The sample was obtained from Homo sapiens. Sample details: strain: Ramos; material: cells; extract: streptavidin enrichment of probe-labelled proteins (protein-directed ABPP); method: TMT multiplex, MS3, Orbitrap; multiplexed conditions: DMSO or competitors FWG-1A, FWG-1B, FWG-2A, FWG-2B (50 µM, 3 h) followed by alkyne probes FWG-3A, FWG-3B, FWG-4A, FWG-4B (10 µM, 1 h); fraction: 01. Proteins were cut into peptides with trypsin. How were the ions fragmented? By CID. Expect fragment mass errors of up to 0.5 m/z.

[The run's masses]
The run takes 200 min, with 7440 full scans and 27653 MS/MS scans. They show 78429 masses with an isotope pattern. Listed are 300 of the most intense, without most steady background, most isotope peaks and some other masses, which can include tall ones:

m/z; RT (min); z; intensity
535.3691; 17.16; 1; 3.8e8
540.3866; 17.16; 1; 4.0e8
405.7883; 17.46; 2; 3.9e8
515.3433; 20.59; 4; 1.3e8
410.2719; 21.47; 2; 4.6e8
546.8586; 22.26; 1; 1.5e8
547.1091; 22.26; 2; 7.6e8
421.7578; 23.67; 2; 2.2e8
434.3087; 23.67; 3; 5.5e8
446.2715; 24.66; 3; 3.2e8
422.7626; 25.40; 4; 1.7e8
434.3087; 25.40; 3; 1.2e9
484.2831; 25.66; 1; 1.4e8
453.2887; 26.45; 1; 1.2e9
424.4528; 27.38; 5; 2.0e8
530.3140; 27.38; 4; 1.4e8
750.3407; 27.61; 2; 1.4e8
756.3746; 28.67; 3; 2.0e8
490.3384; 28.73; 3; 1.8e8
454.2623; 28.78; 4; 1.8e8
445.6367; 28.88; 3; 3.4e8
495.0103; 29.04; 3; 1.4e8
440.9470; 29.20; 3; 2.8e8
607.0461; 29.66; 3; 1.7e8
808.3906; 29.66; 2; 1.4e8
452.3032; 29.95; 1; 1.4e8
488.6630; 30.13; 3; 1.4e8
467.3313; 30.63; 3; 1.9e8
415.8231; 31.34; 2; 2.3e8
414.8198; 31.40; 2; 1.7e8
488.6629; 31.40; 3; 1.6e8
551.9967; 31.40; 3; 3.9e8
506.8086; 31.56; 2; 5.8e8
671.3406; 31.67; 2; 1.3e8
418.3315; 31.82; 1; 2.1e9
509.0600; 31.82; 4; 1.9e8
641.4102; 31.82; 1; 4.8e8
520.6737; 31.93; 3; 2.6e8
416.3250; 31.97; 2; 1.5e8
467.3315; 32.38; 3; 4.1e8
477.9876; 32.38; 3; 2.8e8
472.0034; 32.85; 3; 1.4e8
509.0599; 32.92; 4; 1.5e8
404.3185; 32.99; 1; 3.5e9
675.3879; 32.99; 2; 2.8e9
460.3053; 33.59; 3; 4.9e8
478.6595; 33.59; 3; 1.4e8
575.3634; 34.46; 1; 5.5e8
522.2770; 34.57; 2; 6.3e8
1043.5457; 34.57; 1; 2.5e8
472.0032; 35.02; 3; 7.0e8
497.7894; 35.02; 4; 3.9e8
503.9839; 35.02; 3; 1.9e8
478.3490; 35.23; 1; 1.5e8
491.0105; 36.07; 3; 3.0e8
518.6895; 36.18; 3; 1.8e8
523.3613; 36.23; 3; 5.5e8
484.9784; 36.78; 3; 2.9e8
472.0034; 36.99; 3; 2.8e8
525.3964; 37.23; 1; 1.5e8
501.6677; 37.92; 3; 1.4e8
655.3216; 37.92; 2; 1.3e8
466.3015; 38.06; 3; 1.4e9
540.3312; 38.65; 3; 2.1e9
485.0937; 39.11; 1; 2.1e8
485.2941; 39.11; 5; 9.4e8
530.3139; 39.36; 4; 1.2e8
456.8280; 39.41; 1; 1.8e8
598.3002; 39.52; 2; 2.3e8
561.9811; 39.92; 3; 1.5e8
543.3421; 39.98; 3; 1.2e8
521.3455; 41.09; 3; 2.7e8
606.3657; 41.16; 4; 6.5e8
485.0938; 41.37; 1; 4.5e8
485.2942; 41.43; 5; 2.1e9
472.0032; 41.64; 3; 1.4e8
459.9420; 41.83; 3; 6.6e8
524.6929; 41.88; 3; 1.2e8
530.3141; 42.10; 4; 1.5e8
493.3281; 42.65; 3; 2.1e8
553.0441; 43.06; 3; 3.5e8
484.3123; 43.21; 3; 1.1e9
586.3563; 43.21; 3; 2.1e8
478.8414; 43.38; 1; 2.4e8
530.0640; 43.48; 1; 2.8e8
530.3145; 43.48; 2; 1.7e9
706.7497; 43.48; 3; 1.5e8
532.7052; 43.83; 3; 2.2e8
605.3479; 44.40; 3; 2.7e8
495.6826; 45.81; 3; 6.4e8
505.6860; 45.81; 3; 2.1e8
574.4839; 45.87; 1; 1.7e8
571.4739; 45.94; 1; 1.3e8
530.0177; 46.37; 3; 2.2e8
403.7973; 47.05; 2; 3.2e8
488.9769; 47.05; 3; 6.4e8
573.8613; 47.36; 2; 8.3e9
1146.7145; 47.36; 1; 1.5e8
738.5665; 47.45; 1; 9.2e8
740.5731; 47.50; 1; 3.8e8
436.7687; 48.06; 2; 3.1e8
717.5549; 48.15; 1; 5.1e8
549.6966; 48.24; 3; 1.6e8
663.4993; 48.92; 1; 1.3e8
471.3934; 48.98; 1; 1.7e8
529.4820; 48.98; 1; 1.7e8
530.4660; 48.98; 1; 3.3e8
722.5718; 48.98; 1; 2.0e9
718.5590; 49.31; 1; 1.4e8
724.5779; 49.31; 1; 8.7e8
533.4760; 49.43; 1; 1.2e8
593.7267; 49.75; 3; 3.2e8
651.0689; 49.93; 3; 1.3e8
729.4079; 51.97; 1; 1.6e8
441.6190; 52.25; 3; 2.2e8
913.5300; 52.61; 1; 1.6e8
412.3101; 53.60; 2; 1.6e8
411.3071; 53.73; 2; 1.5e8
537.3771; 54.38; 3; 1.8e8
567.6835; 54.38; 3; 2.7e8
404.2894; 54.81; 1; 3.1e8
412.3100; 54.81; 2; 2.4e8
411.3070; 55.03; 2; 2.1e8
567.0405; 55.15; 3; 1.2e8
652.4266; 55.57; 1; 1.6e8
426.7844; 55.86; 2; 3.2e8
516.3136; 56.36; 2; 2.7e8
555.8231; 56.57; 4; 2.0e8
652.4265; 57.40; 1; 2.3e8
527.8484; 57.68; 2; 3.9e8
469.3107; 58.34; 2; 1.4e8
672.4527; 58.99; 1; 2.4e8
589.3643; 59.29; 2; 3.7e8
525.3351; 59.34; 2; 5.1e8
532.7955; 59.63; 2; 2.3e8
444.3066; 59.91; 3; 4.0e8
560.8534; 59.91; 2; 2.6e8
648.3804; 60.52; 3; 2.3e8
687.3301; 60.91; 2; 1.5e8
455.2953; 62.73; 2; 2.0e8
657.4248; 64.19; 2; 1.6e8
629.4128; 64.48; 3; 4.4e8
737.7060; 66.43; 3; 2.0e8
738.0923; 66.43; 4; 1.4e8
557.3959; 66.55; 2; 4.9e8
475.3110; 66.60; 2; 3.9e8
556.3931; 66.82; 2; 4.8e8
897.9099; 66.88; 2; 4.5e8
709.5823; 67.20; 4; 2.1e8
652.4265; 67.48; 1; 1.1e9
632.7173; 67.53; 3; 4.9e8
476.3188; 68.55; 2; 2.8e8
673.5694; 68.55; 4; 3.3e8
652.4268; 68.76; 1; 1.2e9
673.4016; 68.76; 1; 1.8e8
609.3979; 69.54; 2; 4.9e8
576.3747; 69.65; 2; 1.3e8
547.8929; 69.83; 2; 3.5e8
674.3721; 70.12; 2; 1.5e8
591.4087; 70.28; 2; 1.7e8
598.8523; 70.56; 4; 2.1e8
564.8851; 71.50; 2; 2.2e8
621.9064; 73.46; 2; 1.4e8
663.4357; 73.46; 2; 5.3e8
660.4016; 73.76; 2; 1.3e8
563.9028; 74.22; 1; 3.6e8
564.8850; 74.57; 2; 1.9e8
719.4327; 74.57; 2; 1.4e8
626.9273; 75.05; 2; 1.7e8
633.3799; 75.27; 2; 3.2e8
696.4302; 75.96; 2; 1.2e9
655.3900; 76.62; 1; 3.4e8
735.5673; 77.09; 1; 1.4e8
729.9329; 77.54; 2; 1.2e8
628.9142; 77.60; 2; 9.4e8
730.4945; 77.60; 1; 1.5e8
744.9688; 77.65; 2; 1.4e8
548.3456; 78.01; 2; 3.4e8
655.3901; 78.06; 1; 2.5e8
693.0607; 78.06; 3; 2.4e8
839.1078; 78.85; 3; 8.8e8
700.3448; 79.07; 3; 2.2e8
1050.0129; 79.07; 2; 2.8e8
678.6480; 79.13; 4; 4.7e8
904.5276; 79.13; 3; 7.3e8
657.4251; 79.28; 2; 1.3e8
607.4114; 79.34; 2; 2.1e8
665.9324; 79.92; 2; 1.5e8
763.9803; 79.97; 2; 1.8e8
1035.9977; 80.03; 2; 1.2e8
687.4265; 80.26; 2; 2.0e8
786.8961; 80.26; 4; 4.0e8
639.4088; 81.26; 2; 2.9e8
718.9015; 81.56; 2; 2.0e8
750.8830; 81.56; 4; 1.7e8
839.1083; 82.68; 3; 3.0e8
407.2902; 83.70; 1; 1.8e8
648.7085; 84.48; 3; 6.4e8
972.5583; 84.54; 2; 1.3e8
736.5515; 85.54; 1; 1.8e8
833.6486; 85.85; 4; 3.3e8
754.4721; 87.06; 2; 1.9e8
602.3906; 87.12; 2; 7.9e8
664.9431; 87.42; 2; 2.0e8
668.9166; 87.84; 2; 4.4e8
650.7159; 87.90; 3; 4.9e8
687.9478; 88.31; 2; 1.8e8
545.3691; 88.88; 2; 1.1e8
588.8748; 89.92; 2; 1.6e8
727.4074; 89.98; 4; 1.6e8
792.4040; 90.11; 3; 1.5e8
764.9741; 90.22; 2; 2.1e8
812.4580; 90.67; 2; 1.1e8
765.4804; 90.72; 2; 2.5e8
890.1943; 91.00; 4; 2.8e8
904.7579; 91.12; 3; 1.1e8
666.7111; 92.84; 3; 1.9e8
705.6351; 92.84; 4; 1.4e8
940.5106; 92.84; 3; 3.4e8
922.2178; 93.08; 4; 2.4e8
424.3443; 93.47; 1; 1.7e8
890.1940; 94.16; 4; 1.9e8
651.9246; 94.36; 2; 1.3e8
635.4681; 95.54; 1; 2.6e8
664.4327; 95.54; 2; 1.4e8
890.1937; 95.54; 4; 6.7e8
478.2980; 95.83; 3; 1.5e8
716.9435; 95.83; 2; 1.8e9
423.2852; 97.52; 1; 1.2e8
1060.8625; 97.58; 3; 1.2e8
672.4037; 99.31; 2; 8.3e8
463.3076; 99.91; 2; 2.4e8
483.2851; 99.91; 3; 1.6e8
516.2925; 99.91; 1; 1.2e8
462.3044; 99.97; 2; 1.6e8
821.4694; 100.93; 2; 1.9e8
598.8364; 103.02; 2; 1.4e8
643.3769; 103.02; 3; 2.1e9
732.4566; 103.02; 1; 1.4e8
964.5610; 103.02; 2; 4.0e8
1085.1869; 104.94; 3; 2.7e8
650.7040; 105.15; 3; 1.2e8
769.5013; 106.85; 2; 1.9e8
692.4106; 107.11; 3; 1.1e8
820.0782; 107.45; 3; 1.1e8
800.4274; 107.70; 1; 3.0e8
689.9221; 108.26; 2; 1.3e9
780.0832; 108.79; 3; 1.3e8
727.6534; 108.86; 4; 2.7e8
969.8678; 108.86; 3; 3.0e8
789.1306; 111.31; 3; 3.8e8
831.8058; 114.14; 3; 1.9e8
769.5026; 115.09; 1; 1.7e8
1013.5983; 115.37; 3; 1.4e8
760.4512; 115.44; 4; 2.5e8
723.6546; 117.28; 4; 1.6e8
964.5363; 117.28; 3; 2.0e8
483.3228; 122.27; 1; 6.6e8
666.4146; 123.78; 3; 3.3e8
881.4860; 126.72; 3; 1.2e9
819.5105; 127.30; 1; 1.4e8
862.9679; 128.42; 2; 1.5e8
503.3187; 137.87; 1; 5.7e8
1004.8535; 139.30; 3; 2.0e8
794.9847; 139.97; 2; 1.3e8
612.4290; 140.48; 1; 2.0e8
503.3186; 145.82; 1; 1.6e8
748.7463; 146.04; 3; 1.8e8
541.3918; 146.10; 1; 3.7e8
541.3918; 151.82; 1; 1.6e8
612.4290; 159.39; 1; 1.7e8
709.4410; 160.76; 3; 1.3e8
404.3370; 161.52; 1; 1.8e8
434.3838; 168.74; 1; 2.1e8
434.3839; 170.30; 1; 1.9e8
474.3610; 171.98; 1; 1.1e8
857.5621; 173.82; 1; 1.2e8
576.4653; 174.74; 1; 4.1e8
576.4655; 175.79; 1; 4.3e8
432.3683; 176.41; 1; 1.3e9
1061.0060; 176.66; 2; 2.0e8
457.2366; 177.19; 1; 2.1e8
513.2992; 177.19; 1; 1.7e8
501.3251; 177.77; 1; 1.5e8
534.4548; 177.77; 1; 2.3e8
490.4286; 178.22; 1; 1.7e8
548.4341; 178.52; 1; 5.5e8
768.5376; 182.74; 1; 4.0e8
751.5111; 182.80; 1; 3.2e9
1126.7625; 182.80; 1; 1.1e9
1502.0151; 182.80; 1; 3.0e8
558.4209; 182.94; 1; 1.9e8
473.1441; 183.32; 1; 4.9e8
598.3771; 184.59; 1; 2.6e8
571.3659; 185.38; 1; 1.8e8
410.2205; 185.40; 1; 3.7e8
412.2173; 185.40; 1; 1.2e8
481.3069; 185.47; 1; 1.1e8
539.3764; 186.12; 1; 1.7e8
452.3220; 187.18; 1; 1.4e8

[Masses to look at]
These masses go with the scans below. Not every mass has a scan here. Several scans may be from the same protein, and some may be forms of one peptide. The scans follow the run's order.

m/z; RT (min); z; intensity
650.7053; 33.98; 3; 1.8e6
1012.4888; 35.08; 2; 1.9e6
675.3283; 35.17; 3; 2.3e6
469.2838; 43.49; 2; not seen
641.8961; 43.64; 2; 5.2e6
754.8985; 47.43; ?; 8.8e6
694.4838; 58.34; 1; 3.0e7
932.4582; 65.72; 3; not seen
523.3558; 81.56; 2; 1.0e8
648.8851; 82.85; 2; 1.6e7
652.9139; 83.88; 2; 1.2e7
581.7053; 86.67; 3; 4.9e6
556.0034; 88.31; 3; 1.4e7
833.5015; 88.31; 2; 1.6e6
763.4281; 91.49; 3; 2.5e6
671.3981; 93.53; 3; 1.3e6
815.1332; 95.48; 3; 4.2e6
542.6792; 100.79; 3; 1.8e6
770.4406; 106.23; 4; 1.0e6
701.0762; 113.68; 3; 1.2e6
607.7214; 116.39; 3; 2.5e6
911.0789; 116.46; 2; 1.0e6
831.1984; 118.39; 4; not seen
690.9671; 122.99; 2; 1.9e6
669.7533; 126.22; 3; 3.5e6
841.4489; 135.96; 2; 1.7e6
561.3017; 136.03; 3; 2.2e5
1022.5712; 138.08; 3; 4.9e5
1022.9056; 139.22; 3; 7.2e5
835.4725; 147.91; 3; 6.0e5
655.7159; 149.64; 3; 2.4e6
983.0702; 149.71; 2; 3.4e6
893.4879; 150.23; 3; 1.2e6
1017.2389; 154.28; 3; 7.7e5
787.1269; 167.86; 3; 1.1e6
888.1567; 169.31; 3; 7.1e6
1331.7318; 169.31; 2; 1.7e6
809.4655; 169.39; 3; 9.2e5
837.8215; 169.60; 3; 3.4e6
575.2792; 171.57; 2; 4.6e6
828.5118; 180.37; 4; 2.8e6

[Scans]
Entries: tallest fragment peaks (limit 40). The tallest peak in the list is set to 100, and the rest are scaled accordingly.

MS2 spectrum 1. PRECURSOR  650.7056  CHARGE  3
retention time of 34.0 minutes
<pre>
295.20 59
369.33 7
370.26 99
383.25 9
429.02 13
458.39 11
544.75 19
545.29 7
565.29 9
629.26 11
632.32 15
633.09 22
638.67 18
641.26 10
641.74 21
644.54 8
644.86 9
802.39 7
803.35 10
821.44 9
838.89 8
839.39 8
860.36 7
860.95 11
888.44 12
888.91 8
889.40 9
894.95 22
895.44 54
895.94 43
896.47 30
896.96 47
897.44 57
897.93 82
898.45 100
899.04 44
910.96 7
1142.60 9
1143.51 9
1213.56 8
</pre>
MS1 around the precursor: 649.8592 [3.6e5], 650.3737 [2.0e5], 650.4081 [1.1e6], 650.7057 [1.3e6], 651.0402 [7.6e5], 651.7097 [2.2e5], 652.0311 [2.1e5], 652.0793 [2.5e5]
Proposed peptide: [+304.2071]-K[+304.2071]AGTYFSNQAVR [75%]
Protein: Protein RRP5 homolog (PDCD11, Q14690), if the peptide is right
Peak identities: b1++ 369.33, b5++ 565.29, b6++ 638.67, p-H2O+++ 644.86, b9++ or y7-H2O 803.35, y7 821.44, b10++ 838.89, b11++ 888.44, y10 1142.60, y11 1213.56

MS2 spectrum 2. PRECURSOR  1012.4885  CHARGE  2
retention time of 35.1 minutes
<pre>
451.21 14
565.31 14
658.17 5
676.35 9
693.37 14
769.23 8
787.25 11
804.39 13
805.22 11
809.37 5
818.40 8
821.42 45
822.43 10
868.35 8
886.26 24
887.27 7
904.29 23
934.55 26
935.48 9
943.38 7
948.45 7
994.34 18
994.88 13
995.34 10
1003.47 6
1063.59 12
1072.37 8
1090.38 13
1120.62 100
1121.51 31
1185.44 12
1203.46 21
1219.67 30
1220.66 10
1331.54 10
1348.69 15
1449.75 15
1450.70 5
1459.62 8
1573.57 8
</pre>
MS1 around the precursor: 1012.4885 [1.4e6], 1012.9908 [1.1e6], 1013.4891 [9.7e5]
Proposed peptide: DGTDGETEVGEIQQNK[+304.2071] [99%]
Protein: Zinc finger CCHC domain-containing protein 8 (ZCCHC8, Q6NZY4)
Peak identities: y1 451.21, y2 565.31, b7-H2O 658.17, y3-NH3 or b7 676.35, y3 693.37, b8-H2O 787.25, y4-NH3 804.39, y12-H2O++ 809.37, y12++ 818.40, y4 821.42, y4 isotope 822.43, b9-H2O 886.26, b9 904.29, y5 934.55, y5 isotope 935.48, b10-H2O 943.38, p-H2O++ 1003.47, y6 1063.59, b11-H2O 1072.37, b11 1090.38, y7 1120.62, y7 isotope 1121.51, b12-H2O 1185.44, b12 1203.46, y8 1219.67, y8 isotope 1220.66, b13 1331.54, y9 1348.69, y10 1449.75, y10 isotope 1450.70, b14 1459.62, b15 1573.57

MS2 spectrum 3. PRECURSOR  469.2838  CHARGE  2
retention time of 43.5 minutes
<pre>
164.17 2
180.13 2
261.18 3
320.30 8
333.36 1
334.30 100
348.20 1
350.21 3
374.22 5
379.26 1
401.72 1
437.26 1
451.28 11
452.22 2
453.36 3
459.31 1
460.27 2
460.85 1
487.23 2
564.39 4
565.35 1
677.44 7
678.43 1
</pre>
Proposed peptide: none found

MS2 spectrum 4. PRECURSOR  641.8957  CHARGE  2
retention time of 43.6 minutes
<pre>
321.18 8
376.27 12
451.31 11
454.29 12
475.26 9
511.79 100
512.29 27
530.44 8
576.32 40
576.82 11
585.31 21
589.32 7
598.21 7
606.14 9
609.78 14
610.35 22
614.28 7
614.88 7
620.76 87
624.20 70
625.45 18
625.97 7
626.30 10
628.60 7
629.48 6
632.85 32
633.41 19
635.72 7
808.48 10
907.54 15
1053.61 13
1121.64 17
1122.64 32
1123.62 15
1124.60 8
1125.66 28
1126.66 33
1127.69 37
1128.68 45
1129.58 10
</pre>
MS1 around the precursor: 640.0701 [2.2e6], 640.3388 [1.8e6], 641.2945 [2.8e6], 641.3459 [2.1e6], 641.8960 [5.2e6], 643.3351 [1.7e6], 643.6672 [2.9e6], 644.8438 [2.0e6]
Proposed peptide: no peptide assigned

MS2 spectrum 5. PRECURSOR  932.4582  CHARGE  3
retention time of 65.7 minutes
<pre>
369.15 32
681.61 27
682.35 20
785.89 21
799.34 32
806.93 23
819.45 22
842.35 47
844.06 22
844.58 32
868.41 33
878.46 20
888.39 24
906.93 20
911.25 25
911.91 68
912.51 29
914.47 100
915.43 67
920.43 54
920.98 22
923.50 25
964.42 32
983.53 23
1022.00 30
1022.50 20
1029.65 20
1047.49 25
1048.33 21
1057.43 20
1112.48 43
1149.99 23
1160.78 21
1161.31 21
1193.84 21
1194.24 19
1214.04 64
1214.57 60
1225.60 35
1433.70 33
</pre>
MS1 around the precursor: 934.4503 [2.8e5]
Proposed peptide: [+304.2071]-QAVSELDEEQHLEDEELQPPR [90%]
Protein: Inner centromere protein (INCENP, Q9NQS7)
Peak identities: y3 369.15, y11++ 681.61, b11++ 785.89, b5 819.45, b12++ 842.35, y7 868.41, b13++ 906.93, b6-H2O 914.47, b6-H2O isotope 915.43, y15-H2O++ 923.50, b14++ 964.42, y8 983.53, b7 1047.49, b7 isotope 1048.33, y9 1112.48, b17++ 1149.99, b18++ 1214.04, y10 1225.60, b10 1433.70

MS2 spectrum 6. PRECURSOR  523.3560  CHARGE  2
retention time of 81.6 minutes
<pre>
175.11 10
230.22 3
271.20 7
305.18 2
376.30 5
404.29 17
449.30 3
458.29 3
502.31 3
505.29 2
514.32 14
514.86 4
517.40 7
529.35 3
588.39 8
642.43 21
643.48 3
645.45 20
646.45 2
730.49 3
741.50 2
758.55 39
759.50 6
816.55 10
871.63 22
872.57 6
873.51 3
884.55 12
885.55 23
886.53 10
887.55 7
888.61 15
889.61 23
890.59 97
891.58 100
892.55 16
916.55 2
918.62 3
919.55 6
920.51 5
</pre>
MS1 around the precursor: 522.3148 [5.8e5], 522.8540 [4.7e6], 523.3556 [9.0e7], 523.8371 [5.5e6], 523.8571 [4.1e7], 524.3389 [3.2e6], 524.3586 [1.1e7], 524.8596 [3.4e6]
Proposed peptide: [+304.2071]-VLAGILR [90%] / [+304.2071]-VLAGLIR [5%]
These differ only by I and L, which have the same mass.
Protein: Gem-associated protein 4 (GEMIN4, P57678) (or a close relative)
Peak identities (best match): y1 175.11, y2-NH3 271.20, a1 376.30, b1 404.29, y4 458.29, p-H2O++ 514.32, b2 517.40, y5 529.35, b3 588.39, y6 642.43, y6 isotope 643.48, b4 645.45, b4 isotope 646.45, a5 730.49, b5-NH3 741.50, b5 758.55, b5 isotope 759.50, b6 871.63, b6 isotope 872.57

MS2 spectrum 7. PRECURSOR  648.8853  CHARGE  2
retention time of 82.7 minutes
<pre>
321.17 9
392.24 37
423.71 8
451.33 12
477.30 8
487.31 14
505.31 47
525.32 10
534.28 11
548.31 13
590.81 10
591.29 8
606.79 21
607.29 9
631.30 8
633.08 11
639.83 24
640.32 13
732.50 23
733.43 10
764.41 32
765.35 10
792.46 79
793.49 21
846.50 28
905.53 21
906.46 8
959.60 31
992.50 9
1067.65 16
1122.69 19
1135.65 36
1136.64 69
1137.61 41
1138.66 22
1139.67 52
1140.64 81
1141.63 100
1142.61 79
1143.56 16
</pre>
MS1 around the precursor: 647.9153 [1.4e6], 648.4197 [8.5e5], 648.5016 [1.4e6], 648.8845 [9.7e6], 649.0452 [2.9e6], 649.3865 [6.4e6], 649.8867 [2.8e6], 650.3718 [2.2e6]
Proposed peptide: [+304.2071]-SLPPFIYR [98%]
Protein: Zinc finger CCHC domain-containing protein 8 (ZCCHC8, Q6NZY4)
Peak identities: y2-NH3 321.17, b1 392.24, y3 451.33, a2 477.30, b2-H2O 487.31, b2 505.31, p-H2O++ 639.83, y6 792.46, y6 isotope 793.49, b5 846.50, y7 905.53, y7 isotope 906.46, b6 959.60, b7 1122.69

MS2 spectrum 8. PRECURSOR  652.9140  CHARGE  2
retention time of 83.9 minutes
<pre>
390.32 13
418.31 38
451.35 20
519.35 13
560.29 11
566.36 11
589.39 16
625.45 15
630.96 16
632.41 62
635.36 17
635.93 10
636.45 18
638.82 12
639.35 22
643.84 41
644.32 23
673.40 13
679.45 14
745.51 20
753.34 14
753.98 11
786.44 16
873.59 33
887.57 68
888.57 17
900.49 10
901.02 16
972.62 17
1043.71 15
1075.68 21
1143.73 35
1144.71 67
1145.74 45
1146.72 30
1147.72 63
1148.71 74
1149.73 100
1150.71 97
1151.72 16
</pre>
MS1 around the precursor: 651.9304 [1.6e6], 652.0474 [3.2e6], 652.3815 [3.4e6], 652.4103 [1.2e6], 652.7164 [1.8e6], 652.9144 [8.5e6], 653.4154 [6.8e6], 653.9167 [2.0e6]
Proposed peptide: [+304.2071]-LTLLQVASR [99%]
Protein: Chromosome-associated kinesin KIF4A (KIF4A, O95239)
Peak identities: a1 390.32, b1 418.31, b2 519.35, y5 560.29, b3 632.41, p-H2O++ 643.84, y6 673.40, b4 745.51, y7 786.44, b5 873.59, y8 887.57, y8 isotope 888.57, b6 972.62, b7 1043.71

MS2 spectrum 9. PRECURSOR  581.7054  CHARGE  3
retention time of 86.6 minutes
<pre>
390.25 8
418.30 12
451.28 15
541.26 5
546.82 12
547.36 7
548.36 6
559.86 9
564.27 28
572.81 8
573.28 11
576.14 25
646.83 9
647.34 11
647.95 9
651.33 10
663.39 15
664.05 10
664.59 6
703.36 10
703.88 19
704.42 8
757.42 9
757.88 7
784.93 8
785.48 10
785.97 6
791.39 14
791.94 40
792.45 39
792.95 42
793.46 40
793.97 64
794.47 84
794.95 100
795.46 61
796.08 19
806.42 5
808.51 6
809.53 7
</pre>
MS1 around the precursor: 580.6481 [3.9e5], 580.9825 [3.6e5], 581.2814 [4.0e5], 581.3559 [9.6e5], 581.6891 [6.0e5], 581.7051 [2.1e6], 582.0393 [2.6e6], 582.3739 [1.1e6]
Proposed peptide: [+304.2071]-IK[+304.2071]IESLLYR [90%]
Protein: Probable helicase with zinc finger domain (HELZ, P42694)
Peak identities: a1 390.25, b1 418.30, y3 451.28, b4++ 546.82, y4 564.27, b6++ 647.34, y5 651.33, y8++ 663.39, b7++ 703.88, b8++ 785.48

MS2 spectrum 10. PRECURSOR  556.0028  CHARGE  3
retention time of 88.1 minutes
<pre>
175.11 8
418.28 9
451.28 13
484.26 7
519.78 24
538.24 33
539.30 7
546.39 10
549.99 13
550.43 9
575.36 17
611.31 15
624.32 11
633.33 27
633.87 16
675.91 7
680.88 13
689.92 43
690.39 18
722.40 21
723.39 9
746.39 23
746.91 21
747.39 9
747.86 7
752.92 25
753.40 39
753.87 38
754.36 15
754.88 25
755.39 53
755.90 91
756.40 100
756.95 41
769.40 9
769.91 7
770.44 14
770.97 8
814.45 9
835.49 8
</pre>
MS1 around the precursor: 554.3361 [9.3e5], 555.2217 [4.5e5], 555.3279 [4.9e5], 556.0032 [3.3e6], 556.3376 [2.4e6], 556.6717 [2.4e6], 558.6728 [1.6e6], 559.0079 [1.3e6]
Proposed peptide: [+304.2071]-IREQLFSSLLR [99%]
Protein: Antigen peptide transporter 2 (TAP2, Q03519)
Peak identities: y1 175.11, b1 or y7++ 418.28, b6++ or a2 546.39, p-H2O+++ 549.99, y5 575.36, b8++ 633.33, b9-H2O++ 680.88, b9++ 689.92, y6 722.40, y6 isotope 723.39, b10++ 746.39, b4-NH3 814.45, y7 835.49

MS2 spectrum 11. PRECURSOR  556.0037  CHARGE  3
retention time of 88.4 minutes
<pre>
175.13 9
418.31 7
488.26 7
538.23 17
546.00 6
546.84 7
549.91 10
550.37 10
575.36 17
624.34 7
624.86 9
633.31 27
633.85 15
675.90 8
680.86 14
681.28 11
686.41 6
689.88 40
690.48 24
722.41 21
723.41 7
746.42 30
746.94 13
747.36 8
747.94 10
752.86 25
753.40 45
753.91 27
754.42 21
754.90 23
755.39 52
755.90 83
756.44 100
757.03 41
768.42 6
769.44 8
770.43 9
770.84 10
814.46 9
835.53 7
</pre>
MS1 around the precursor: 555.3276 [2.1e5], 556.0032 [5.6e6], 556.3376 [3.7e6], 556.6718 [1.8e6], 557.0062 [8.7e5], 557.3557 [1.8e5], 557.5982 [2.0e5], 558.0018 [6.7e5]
The same precursor as scan 10 and at about the same time. Recurring here: that scan's b8++, b9++, b10++, y1, y5, y6 and y7.
Proposed peptide: [+304.2071]-IREQLFSSLLR [99%]
Protein: Antigen peptide transporter 2 (TAP2, Q03519)
Peak identities: y1 175.13, y4 488.26, p-H2O+++ 550.37, y5 575.36, b8-H2O++ 624.34, b8++ 633.31, b9-H2O++ 680.86, b3-NH3 686.41, b9++ 689.88, y6 722.41, y6 isotope 723.41, b10++ 746.42, b4-NH3 814.46, y7 835.53

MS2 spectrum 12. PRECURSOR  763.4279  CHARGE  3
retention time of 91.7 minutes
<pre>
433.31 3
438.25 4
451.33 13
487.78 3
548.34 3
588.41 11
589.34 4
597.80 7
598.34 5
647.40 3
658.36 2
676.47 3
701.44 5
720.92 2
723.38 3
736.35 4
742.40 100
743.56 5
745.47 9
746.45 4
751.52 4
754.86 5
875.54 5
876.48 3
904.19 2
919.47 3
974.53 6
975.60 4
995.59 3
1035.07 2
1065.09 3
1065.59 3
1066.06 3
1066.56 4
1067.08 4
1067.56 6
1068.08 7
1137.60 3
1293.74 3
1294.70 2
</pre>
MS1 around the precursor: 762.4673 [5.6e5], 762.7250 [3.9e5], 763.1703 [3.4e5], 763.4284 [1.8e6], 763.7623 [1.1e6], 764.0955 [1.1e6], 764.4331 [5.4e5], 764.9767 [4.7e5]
Proposed peptide: [+304.2071]-QASGNIVYGVFM[+15.9949]LHK[+304.2071] [99%]
Protein: Gamma-interferon-inducible protein 16 (IFI16, Q16666)
Peak identities: y1 451.33, b7++ 487.78, y2 588.41, y2 isotope 589.34, b9++ 597.80, b10++ 647.40, y3 701.44, b11++ 720.92, b5-NH3 745.47, b5-NH3 isotope 746.45, b6 875.54, b6 isotope 876.48, b7 974.53, b7 isotope 975.60, y5 995.59, b8 1137.60, b10 1293.74, b10 isotope 1294.70

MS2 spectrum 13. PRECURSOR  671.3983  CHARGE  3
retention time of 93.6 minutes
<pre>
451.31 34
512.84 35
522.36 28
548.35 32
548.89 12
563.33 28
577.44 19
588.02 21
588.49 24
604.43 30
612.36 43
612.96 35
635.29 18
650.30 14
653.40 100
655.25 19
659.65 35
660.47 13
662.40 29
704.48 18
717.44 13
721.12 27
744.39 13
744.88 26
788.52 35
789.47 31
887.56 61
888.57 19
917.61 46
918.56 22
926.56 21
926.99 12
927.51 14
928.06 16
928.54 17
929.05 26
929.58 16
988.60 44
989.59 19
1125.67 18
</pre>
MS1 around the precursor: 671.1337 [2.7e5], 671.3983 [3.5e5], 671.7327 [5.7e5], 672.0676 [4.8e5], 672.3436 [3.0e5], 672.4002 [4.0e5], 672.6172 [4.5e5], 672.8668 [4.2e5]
Proposed peptide: [+304.2071]-GELLAVHAQIVSTLTR [99%]
Protein: Vacuolar fusion protein MON1 homolog B (MON1B, Q7L1V2)
Peak identities: b7++ 512.84, b8++ 548.35, y10++ 563.33, y5 577.44, b3 604.43, b9++ 612.36, y11++ 612.96, b4 717.44, b5 788.52, y7 789.47, b6 887.56, b6 isotope 888.57, y8 917.61, y8 isotope 918.56, y9 988.60, y9 isotope 989.59, y10 1125.67

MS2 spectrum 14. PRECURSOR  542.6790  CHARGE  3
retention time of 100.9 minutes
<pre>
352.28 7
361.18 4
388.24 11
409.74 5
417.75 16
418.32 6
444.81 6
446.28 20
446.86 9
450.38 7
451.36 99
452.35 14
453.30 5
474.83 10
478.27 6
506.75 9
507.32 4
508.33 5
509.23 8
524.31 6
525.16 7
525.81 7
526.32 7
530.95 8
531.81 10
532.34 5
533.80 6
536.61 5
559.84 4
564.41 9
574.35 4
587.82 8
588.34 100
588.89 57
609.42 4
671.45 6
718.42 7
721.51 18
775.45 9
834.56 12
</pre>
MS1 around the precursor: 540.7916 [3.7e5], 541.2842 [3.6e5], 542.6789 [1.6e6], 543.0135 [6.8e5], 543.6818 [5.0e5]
Proposed peptide: [+304.2071]-FVAVLGGNIK[+304.2071] [99%]
Protein: ATP-dependent DNA helicase DDX11 (DDX11, Q96FC9) (or a close relative)
Peak identities: b5++ 417.75, b6++ 446.28, y1 451.36, b7++ 474.83, b8++ 531.81, y2 564.41, y9++ 587.82, b4 721.51, y5-NH3 775.45, b5 834.56

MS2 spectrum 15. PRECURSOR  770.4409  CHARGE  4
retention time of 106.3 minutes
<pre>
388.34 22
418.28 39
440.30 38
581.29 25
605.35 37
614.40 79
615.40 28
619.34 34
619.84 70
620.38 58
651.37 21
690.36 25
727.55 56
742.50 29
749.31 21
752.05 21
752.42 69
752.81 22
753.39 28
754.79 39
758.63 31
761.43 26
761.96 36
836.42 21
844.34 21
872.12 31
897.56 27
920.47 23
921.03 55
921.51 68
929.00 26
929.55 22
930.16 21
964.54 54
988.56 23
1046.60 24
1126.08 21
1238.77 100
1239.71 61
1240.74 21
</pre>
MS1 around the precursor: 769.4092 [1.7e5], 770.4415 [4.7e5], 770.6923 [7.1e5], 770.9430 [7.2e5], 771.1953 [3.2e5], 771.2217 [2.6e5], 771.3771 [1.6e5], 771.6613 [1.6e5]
Proposed peptide: [+304.2071]-LPVITC[+57.0215]YADAK[+304.2071]PGLQTHGFIIR [99%]
Protein: Protein RRP5 homolog (PDCD11, Q14690)
Peak identities: b1 418.28, y5 605.35, b3 614.40, b3 isotope 615.40, y11++ 619.84, b4 727.55, y6 742.50, y12++ 836.42, b11++ 921.51, y14++ 929.00, y15++ 964.54, b6 988.56, y17++ 1126.08, y11 1238.77, y11 isotope 1239.71

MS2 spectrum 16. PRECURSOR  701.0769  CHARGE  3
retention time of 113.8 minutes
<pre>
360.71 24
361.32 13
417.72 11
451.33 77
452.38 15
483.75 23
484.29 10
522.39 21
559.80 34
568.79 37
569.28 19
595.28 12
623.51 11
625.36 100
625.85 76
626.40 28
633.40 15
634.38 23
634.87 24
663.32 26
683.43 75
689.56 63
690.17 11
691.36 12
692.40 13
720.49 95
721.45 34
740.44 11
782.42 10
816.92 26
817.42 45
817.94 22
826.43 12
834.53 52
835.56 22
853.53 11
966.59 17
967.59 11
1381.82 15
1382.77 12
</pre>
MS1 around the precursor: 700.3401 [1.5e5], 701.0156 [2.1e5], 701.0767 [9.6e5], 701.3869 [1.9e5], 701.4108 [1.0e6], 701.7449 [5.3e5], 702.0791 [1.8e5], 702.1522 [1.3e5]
Proposed peptide: [+304.2071]-SFSNIISTLNPTAK[+304.2071] [99%]
Protein: Glutaminyl-peptide cyclotransferase (QPCT, Q16769)
Peak identities: y4++ 360.71, y5++ 417.72, y1 451.33, y1 isotope 452.38, y2 522.39, y8++ or b8-H2O++ 568.79, y3 623.51, y9++ or b9-H2O++ 625.36, b9++ 634.38, b10++ 691.36, y4 720.49, y4 isotope 721.45, b4 740.44, b13-H2O++ 816.92, b13++ 826.43, y5 834.53, y5 isotope 835.56, b5 853.53, b6 966.59, b6 isotope 967.59, b10 1381.82, b10 isotope 1382.77

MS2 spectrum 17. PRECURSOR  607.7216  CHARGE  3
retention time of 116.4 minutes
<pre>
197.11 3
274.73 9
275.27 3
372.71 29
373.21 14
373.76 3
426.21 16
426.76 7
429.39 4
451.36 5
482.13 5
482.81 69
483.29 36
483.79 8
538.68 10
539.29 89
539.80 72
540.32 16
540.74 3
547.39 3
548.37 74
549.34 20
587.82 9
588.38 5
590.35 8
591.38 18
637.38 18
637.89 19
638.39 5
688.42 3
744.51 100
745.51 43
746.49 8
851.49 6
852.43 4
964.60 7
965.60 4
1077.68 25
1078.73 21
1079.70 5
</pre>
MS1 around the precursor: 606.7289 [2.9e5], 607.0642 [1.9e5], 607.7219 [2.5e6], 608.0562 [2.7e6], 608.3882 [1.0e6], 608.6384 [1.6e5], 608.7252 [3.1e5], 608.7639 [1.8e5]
Proposed peptide: [+304.2071]-VNAVYLLPVPK[+304.2071] [99%]
Protein: Probable helicase with zinc finger domain (HELZ, P42694)
Peak identities: y2++ 274.73, y4++ 372.71, b5++ 426.21, y5++ 429.39, y1 451.36, b6++ 482.81, b7++ 539.29, y2 548.37, y2 isotope 549.34, b8++ 587.82, b9++ 637.89, b4 688.42, y4 744.51, y4 isotope 745.51, b5 851.49, b5 isotope 852.43, b6 964.60, b6 isotope 965.60, b7 1077.68, b7 isotope 1078.73

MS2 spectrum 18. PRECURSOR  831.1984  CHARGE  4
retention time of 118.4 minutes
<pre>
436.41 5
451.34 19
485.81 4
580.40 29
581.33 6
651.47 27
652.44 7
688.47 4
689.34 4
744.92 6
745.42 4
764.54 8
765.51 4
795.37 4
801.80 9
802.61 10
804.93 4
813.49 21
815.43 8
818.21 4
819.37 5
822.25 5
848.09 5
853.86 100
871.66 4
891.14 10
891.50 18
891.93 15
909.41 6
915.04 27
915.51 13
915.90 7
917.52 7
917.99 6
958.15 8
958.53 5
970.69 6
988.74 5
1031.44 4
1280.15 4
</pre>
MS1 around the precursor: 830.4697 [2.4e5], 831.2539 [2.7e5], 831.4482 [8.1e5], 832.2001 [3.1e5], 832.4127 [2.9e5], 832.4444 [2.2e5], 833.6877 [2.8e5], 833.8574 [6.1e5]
Proposed peptide: [+304.2071]-LATVISVWNSDTQNPYHQQALAEK[+304.2071] [90%]
Protein: Gem-associated protein 4 (GEMIN4, P57678)
Peak identities: y1 451.34, y2 580.40, y2 isotope 581.33, y3 651.47, y3 isotope 652.44, y10++ 744.92, y4 764.54, y4 isotope 765.51, b5 802.61, b20+++ 853.86, b6-H2O 871.66, b14++ 917.52, b7-H2O 970.69, b7 988.74

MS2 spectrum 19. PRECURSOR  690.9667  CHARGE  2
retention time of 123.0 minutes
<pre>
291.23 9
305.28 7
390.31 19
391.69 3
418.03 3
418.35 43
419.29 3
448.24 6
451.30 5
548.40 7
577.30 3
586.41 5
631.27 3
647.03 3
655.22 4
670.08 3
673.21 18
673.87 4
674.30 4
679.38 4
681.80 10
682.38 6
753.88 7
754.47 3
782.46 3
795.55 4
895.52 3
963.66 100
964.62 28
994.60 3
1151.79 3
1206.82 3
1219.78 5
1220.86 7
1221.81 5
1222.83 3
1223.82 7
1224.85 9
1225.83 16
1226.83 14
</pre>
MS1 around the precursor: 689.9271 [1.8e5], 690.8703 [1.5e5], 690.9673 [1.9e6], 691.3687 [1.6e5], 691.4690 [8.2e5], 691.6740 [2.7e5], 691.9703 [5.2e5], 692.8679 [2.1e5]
Proposed peptide: [+304.2071]-LPAPVLVVLR [99%]
Protein: Rho GTPase-activating protein 4 (ARHGAP4, P98171)
Peak identities: a1 390.31, b1 418.35, b1 isotope 419.29, b3 586.41, p-H2O++ 681.80, a5 754.47, b5 782.46, y7 795.55, b6 895.52, y9 963.66, y9 isotope 964.62, b7 994.60, b9 1206.82

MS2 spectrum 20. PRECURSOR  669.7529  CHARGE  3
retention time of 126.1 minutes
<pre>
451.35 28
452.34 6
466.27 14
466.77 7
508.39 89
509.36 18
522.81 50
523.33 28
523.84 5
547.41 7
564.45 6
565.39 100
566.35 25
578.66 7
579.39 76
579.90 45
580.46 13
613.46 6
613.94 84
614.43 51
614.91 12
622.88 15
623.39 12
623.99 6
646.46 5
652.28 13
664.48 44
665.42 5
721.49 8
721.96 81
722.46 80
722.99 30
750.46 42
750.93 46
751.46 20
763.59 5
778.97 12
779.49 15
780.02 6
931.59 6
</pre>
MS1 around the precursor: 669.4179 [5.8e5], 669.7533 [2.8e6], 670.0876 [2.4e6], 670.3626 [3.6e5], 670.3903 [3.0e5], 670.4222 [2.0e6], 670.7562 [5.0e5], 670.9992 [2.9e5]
Proposed peptide: [+304.2071]-GQVTGALLLSVVGGK[+304.2071] [90%]
Protein: ATP-dependent DNA helicase DDX11 (DDX11, Q96FC9)
Peak identities: y1 451.35, y1 isotope 452.34, b7++ 466.27, y2 508.39, y2 isotope 509.36, b8++ 522.81, y3-H2O 547.41, y3 565.39, y3 isotope 566.35, b9++ 579.39, b10-H2O++ 613.94, b10++ 622.88, y4-H2O 646.46, y4 664.48, y4 isotope 665.42, b12++ 721.96, b13++ 750.93, y5 763.59, b14++ 778.97, b7 931.59

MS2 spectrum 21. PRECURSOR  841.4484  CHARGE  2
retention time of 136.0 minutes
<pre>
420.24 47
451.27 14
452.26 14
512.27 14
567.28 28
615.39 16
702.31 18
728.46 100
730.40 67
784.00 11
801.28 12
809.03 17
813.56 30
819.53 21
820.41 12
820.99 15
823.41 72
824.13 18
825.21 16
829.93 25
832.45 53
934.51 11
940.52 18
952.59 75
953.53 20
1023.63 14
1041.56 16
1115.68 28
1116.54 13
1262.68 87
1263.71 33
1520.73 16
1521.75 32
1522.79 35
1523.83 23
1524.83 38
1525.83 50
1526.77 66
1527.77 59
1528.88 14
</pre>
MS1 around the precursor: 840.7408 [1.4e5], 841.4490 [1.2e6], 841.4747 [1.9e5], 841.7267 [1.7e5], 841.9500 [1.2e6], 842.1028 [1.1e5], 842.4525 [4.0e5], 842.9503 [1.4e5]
Proposed peptide: [+304.2071]-DFYPLTFFTAR [99%]
Protein: Probable helicase with zinc finger domain (HELZ, P42694)
Peak identities: b1 420.24, b2 567.28, a3 702.31, b3 730.40, p-H2O++ 832.45, y8-H2O 934.51, b5 940.52, y8 952.59, y8 isotope 953.53, b6-H2O 1023.63, b6 1041.56, y9 1115.68, y9 isotope 1116.54, y10 1262.68, y10 isotope 1263.71

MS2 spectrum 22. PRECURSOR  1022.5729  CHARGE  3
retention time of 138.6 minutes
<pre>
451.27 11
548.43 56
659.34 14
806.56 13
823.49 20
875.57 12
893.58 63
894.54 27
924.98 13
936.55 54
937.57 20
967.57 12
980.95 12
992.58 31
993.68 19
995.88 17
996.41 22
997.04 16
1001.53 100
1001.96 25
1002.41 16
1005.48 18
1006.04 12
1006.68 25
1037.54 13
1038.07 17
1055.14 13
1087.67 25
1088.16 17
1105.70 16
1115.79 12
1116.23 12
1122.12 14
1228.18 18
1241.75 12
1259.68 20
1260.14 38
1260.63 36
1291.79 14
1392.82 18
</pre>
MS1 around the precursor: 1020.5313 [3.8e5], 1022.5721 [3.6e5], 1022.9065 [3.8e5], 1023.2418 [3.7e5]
Proposed peptide: [+304.2071]-YQNLLPLFVGHNM[+15.9949]LLVSEEPK[+304.2071] [99%]
Protein: Large ribosomal subunit protein uL10m (MRPL10, Q7Z7H8)
Peak identities: y1 451.27, y2 548.43, y3-H2O 659.34, y4 806.56, b4 823.49, y5-H2O 875.57, y5 893.58, y5 isotope 894.54, b13++ 924.98, b5 936.55, b5 isotope 937.57, b14++ 980.95, y6 992.58, y6 isotope 993.68, b15++ 1038.07, y7 1105.70, b19++ 1260.14, b9 1392.82

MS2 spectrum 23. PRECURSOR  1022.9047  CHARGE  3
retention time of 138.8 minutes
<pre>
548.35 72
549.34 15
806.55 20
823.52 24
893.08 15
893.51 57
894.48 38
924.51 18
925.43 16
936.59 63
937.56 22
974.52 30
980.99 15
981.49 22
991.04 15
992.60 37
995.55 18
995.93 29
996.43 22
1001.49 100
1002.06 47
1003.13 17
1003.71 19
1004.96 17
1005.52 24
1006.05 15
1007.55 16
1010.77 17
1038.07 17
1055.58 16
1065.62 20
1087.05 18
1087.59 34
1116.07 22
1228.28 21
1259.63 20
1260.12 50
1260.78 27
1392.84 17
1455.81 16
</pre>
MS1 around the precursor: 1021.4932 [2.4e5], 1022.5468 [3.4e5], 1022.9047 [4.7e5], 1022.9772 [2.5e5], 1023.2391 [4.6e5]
Proposed peptide: [+304.2071]-YQNLLPLFVGHNM[+15.9949]LLVSEEPK[+304.2071] selected as M+1 [90%]
Protein: Large ribosomal subunit protein uL10m (MRPL10, Q7Z7H8)
Peak identities: y2 548.35, y2 isotope 549.34, y4 806.55, b4 823.52, y5 893.51, y5 isotope 894.48, b13++ 924.51, b5 936.59, b5 isotope 937.56, y6-H2O 974.52, b14++ 981.49, y6 992.60, b15++ 1038.07, y16++ 1065.62, b16++ 1087.59, b19++ 1260.12, b9 1392.84

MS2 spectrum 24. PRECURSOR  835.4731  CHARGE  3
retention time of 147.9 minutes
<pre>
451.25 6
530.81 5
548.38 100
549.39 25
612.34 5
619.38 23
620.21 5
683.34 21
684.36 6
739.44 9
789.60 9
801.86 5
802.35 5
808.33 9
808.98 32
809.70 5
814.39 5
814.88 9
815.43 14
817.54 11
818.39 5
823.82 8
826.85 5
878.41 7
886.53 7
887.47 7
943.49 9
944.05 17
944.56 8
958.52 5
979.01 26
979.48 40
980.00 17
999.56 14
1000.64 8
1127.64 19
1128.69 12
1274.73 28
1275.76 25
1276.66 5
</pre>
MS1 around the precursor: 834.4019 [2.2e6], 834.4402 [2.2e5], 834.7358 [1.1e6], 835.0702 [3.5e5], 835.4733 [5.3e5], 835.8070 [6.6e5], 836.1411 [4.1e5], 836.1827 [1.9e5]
Proposed peptide: [+304.2071]-DYGVFIQFPSGLSGLAPK[+304.2071] [99%]
Protein: Protein RRP5 homolog (PDCD11, Q14690)
Peak identities: y1 451.25, y2 548.38, y2 isotope 549.39, a3 612.34, y3 619.38, y3 isotope 620.21, b4 739.44, y5 789.60, b12++ 815.43, b5 886.53, b15++ 943.49, b16++ 979.48, b6 999.56, b6 isotope 1000.64, b7 1127.64, b7 isotope 1128.69, b8 1274.73, b8 isotope 1275.76

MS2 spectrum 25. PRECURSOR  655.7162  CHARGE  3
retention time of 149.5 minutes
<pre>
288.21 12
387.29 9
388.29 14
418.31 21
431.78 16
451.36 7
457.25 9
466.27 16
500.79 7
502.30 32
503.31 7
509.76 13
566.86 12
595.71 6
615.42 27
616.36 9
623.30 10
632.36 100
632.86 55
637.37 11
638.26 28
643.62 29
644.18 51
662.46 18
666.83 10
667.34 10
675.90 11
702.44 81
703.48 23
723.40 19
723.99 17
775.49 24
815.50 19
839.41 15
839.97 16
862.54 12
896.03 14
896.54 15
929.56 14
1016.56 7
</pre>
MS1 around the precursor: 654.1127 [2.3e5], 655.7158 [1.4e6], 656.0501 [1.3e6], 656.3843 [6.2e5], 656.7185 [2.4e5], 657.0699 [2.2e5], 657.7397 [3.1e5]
Proposed peptide: [+304.2071]-LPFLSSSNLSLDVLR [99%]
Protein: Proteasome maturation protein (POMP, Q9Y244)
Peak identities: y2 288.21, y3 387.29, b1 418.31, y4 502.30, y4 isotope 503.31, b7-H2O++ 509.76, b8-H2O++ 566.86, y11++ 595.71, y5 615.42, y5 isotope 616.36, b9++ 632.36, b3 662.46, b10++ 675.90, y6 702.44, y6 isotope 703.48, b11-H2O++ 723.40, b4 775.49, y7 815.50, b13++ 839.97, b5 862.54, b14++ 896.03, y8 929.56, y9 1016.56

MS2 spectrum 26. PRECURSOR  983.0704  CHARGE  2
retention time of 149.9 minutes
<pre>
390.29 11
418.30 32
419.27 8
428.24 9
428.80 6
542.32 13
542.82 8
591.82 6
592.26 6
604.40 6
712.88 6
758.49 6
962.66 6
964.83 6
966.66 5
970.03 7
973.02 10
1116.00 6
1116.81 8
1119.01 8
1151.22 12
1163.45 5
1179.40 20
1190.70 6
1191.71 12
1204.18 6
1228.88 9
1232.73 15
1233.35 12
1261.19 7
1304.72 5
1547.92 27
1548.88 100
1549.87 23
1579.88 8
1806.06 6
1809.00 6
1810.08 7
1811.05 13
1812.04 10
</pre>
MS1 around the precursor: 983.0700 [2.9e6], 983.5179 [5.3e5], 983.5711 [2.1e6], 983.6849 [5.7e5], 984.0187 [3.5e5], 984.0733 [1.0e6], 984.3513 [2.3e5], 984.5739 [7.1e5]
Proposed peptide: [+304.2071]-LPFLSSSNLSLDVLR [60%] / [+304.2071]-IRGSSGTLSRINMLR [10%]
The evidence is split between these peptides.
Protein: Proteasome maturation protein (POMP, Q9Y244), if the peptide is right
Peak identities (best match): a1 390.29, b1 418.30, b1 isotope 419.27, b4-NH3 758.49, y11 1190.70, y14 1547.92

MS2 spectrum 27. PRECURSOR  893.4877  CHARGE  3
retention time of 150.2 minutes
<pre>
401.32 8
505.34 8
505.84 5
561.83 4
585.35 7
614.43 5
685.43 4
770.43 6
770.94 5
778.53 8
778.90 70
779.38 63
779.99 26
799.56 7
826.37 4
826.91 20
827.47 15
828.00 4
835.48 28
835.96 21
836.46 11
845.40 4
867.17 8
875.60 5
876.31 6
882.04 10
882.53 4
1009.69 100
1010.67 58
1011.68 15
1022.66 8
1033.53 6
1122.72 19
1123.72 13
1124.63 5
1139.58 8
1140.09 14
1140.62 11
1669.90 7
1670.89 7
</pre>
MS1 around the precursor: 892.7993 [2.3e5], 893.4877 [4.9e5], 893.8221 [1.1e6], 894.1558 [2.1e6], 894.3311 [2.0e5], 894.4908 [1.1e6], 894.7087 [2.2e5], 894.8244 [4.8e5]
Proposed peptide: [+304.2071]-LSSDTTLM[+15.9949]SNWLPLNANVLLR [90%]
Protein: Antigen peptide transporter 2 (TAP2, Q03519)
Peak identities: y3 401.32, b2 505.34, y10++ 561.83, b8++ 585.35, y5 614.43, y6 685.43, b11++ 778.90, y7 799.56, b12-H2O++ 826.37, b12++ 835.48, y9 1009.69, y9 isotope 1010.67, b7 1022.66, b16++ 1033.53, y10 1122.72, y10 isotope 1123.72, b18++ 1139.58, b12 1669.90, b12 isotope 1670.89

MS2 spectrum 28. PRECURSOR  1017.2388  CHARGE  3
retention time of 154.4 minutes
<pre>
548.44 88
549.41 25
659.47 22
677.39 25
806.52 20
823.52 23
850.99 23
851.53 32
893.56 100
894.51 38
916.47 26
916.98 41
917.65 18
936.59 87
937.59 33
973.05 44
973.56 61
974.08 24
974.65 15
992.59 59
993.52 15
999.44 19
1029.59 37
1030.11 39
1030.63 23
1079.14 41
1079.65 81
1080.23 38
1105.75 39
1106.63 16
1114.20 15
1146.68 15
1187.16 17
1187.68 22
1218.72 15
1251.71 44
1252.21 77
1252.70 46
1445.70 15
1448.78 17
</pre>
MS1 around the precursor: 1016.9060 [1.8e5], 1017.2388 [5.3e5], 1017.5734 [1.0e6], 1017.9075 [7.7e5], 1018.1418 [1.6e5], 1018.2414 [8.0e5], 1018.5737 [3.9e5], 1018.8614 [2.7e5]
Relative to scan 22, this peptide measures about 16.00 Da lighter. Shared peaks include scan 22's b4, b5, y2, y4, y5, y6 and y7. Moved by the same mass, divided by the ion's charge: scan 22's b13++ to 916.98, b14++ to 973.05, b15++ to 1029.59, b19++ to 1251.71.
Proposed peptide: [+304.2071]-YQNLLPLFVGHNMLLVSEEPK[+304.2071] [99%]
Protein: Large ribosomal subunit protein uL10m (MRPL10, Q7Z7H8)
Peak identities: y2 548.44, y2 isotope 549.41, y3-H2O 659.47, y3 677.39, y4 806.52, b4 823.52, b12++ 850.99, y5 893.56, y5 isotope 894.51, b13++ 916.98, b5 936.59, b5 isotope 937.59, b14++ 973.05, y6 992.59, y6 isotope 993.52, b15++ 1029.59, b16++ 1079.14, y7 1105.75, y7 isotope 1106.63, b7 1146.68, b18++ 1187.16, y8 1218.72, b19++ 1251.71

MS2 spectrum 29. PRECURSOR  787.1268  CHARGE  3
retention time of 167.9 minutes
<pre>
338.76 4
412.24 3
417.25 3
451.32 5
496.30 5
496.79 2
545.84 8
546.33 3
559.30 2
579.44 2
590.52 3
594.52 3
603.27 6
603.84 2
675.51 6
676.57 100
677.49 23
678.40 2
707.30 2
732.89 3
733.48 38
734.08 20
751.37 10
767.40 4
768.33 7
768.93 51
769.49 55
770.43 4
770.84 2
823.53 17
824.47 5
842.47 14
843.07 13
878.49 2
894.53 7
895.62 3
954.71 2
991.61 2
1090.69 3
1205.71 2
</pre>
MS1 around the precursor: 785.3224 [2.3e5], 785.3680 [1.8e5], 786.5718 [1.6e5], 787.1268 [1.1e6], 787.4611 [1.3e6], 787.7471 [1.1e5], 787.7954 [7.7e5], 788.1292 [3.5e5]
Proposed peptide: [+304.2071]-FQQGLLVDFLAFPQK[+304.2071] [99%]
Protein: Spindle assembly abnormal protein 6 homolog (SASS6, Q6UVJ0)
Peak identities: y3++ 338.76, y4++ 412.24, y1 451.32, b7++ 545.84, y2 579.44, b8-H2O++ 594.52, b8++ 603.27, y3 676.57, y3 isotope 677.49, b10++ 733.48, b11++ 768.93, y4 823.53, y4 isotope 824.47, b12++ 842.47, b5 878.49, y5 894.53, y5 isotope 895.62, y14++ 954.71, b6 991.61, b7 1090.69, b8 1205.71

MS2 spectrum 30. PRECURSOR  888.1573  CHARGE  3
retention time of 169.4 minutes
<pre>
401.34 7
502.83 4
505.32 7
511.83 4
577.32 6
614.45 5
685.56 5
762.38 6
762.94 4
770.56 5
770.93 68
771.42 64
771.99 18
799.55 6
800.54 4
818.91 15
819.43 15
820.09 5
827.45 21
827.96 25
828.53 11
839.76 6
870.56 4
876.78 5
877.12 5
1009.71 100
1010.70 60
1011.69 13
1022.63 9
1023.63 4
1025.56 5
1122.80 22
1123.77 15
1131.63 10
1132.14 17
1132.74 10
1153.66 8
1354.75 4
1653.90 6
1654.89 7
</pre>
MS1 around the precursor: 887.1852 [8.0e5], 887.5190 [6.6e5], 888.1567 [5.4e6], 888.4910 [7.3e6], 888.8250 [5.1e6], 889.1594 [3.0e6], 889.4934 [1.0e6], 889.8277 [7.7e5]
Relative to scan 27, the neutral mass is about 15.99 Da lighter. The peaks in common include that scan's b7, y3, y5, y6, y7 and y9. Shifted by that mass, divided by the ion's charge: that scan's b8++ to 577.32, b11++ to 770.93, b12 to 1653.90, b12++ to 827.45, b18++ to 1131.63.
Proposed peptide: [+304.2071]-LSSDTTLMSNWLPLNANVLLR [99%]
Protein: Antigen peptide transporter 2 (TAP2, Q03519)
Peak identities: y3 401.34, b7++ 511.83, b8++ 577.32, y5 614.45, y6 685.56, b11++ 770.93, y7 799.55, y7 isotope 800.54, b12-H2O++ or b12-NH3++ 818.91, b12++ 827.45, y9 1009.71, y9 isotope 1010.70, b7 1022.63, b7 isotope 1023.63, y10 or b18-H2O++ 1122.80, b18++ 1131.63, b8 1153.66, b10 1354.75, b12 1653.90, b12 isotope 1654.89

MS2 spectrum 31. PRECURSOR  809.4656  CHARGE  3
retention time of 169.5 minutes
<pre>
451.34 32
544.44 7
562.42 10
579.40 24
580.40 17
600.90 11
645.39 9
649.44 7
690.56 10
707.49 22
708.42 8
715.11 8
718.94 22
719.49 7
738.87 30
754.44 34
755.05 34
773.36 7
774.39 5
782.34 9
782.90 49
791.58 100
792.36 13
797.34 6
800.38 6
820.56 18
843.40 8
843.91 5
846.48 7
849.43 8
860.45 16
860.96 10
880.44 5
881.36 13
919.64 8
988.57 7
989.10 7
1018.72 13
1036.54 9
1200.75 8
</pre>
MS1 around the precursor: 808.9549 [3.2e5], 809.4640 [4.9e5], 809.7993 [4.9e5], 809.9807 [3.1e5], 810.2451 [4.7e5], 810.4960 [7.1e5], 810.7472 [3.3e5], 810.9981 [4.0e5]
Proposed peptide: [+304.2071]-ALEDITASIAM[+15.9949]AVIQQK[+304.2071] [90%]
Protein: Gem-associated protein 4 (GEMIN4, P57678)
Peak identities: y1 451.34, b8-H2O++ 544.44, y2-NH3 562.42, y2 579.40, b9-H2O++ 600.90, b10++ 645.39, y3 707.49, y3 isotope 708.42, b11++ 718.94, b12++ 754.44, y4 820.56, b5 846.48, b14++ 860.45, y5 919.64, b16++ 988.57, b7 1018.72, b9-H2O 1200.75

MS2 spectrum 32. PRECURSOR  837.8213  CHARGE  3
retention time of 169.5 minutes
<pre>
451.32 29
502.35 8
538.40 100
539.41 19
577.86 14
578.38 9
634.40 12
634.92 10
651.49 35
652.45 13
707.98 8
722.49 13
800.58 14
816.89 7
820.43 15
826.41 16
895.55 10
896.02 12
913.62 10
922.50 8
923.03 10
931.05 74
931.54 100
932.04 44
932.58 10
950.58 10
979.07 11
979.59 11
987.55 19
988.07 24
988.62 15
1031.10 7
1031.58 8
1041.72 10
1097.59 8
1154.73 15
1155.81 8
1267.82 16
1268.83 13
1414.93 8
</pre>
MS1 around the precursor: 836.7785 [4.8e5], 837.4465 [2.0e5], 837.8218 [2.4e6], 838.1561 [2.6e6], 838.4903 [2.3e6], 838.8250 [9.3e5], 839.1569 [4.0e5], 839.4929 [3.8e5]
Proposed peptide: [+304.2071]-LDGPILQILFM[+15.9949]NNAISK[+304.2071] [99%]
Protein: Zinc finger CCHC domain-containing protein 8 (ZCCHC8, Q6NZY4)
Peak identities: y1 451.32, y2 538.40, y2 isotope 539.41, b8++ 577.86, b9++ or y3-NH3 634.40, y3 651.49, y3 isotope 652.45, b10++ 707.98, y4 722.49, b5 800.58, b13++ or b6-H2O 895.55, b6 913.62, b14++ 931.05, y6 950.58, b15++ 987.55, b16++ 1031.10, b7 1041.72, y7 1097.59, b8 1154.73, b8 isotope 1155.81, b9 1267.82, b9 isotope 1268.83, b10 1414.93

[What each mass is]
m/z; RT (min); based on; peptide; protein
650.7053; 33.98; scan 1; [+304.2071]-K[+304.2071]AGTYFSNQAVR (uncertain); PDCD11, if the peptide is right
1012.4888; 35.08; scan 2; DGTDGETEVGEIQQNK[+304.2071]; ZCCHC8
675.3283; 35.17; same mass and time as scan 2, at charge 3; DGTDGETEVGEIQQNK[+304.2071]; ZCCHC8
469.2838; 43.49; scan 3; unlabelled; -
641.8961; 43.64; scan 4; unlabelled; -
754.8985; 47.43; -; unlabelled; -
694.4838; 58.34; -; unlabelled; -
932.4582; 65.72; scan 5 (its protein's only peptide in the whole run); [+304.2071]-QAVSELDEEQHLEDEELQPPR; INCENP (rests on one peptide)
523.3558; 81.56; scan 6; [+304.2071]-VLAGILR; GEMIN4 (or a close relative)
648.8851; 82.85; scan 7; [+304.2071]-SLPPFIYR; ZCCHC8
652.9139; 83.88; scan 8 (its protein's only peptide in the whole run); [+304.2071]-LTLLQVASR; KIF4A (rests on one peptide)
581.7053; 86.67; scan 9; [+304.2071]-IK[+304.2071]IESLLYR; HELZ
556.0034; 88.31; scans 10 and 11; [+304.2071]-IREQLFSSLLR; TAP2
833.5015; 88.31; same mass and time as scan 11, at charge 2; [+304.2071]-IREQLFSSLLR; TAP2
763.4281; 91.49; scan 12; [+304.2071]-QASGNIVYGVFM[+15.9949]LHK[+304.2071]; IFI16
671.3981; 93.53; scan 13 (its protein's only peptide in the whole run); [+304.2071]-GELLAVHAQIVSTLTR; MON1B (rests on one peptide)
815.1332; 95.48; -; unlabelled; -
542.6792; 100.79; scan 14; [+304.2071]-FVAVLGGNIK[+304.2071]; DDX11 (or a close relative)
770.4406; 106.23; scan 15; [+304.2071]-LPVITC[+57.0215]YADAK[+304.2071]PGLQTHGFIIR; PDCD11
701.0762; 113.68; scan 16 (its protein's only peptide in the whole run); [+304.2071]-SFSNIISTLNPTAK[+304.2071]; QPCT (rests on one peptide)
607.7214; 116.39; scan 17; [+304.2071]-VNAVYLLPVPK[+304.2071]; HELZ
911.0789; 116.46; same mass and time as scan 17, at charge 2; [+304.2071]-VNAVYLLPVPK[+304.2071]; HELZ
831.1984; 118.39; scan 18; [+304.2071]-LATVISVWNSDTQNPYHQQALAEK[+304.2071]; GEMIN4
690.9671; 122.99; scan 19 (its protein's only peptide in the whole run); [+304.2071]-LPAPVLVVLR; ARHGAP4 (rests on one peptide)
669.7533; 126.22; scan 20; [+304.2071]-GQVTGALLLSVVGGK[+304.2071]; DDX11
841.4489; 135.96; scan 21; [+304.2071]-DFYPLTFFTAR; HELZ
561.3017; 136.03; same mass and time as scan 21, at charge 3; [+304.2071]-DFYPLTFFTAR; HELZ
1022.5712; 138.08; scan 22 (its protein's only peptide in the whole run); [+304.2071]-YQNLLPLFVGHNM[+15.9949]LLVSEEPK[+304.2071]; MRPL10 (rests on one peptide)
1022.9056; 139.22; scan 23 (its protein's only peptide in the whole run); [+304.2071]-YQNLLPLFVGHNM[+15.9949]LLVSEEPK[+304.2071] selected as M+1; MRPL10 (rests on one peptide)
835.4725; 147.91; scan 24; [+304.2071]-DYGVFIQFPSGLSGLAPK[+304.2071]; PDCD11
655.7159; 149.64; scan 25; [+304.2071]-LPFLSSSNLSLDVLR; POMP
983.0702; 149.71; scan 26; [+304.2071]-LPFLSSSNLSLDVLR (uncertain); POMP, if the peptide is right
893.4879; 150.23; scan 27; [+304.2071]-LSSDTTLM[+15.9949]SNWLPLNANVLLR; TAP2
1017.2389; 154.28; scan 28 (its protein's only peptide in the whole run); [+304.2071]-YQNLLPLFVGHNMLLVSEEPK[+304.2071]; MRPL10 (rests on one peptide)
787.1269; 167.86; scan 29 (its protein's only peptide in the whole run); [+304.2071]-FQQGLLVDFLAFPQK[+304.2071]; SASS6 (rests on one peptide)
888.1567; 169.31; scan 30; [+304.2071]-LSSDTTLMSNWLPLNANVLLR; TAP2
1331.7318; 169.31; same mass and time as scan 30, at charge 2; [+304.2071]-LSSDTTLMSNWLPLNANVLLR; TAP2
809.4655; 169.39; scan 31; [+304.2071]-ALEDITASIAM[+15.9949]AVIQQK[+304.2071]; GEMIN4
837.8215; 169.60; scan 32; [+304.2071]-LDGPILQILFM[+15.9949]NNAISK[+304.2071]; ZCCHC8
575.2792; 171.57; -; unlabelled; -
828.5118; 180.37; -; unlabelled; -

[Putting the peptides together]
- Scans 2, 7 and 32: 3 peptides of Zinc finger CCHC domain-containing protein 8 (ZCCHC8, Q6NZY4). These scans cover residues 90-106, 305-312 and 340-355 of its 707 residues.
- Scans 6, 18 and 31: 3 peptides of Gem-associated protein 4 (GEMIN4, P57678). These scans cover residues 269-292, 398-414 and 498-504 of its 1058 residues. 1 of the peptides could also come from a close relative.
- Scans 9, 17 and 21: 3 peptides of Probable helicase with zinc finger domain (HELZ, P42694). These scans cover residues 55-63, 531-541 and 896-906 of its 1942 residues.
- Scans 10, 11, 27 and 30: 2 peptides of Antigen peptide transporter 2 (TAP2, Q03519). These scans cover residues 225-235 and 253-273 of its 686 residues.
- Scans 14 and 20: 2 peptides of ATP-dependent DNA helicase DDX11 (DDX11, Q96FC9). These scans cover residues 451-460 and 764-778 of its 970 residues. 1 of the peptides could also come from a close relative.
- Scans 15 and 24: 2 peptides of Protein RRP5 homolog (PDCD11, Q14690). These scans cover residues 530-551 and 741-758 of its 1871 residues. Scan 1 may belong here too.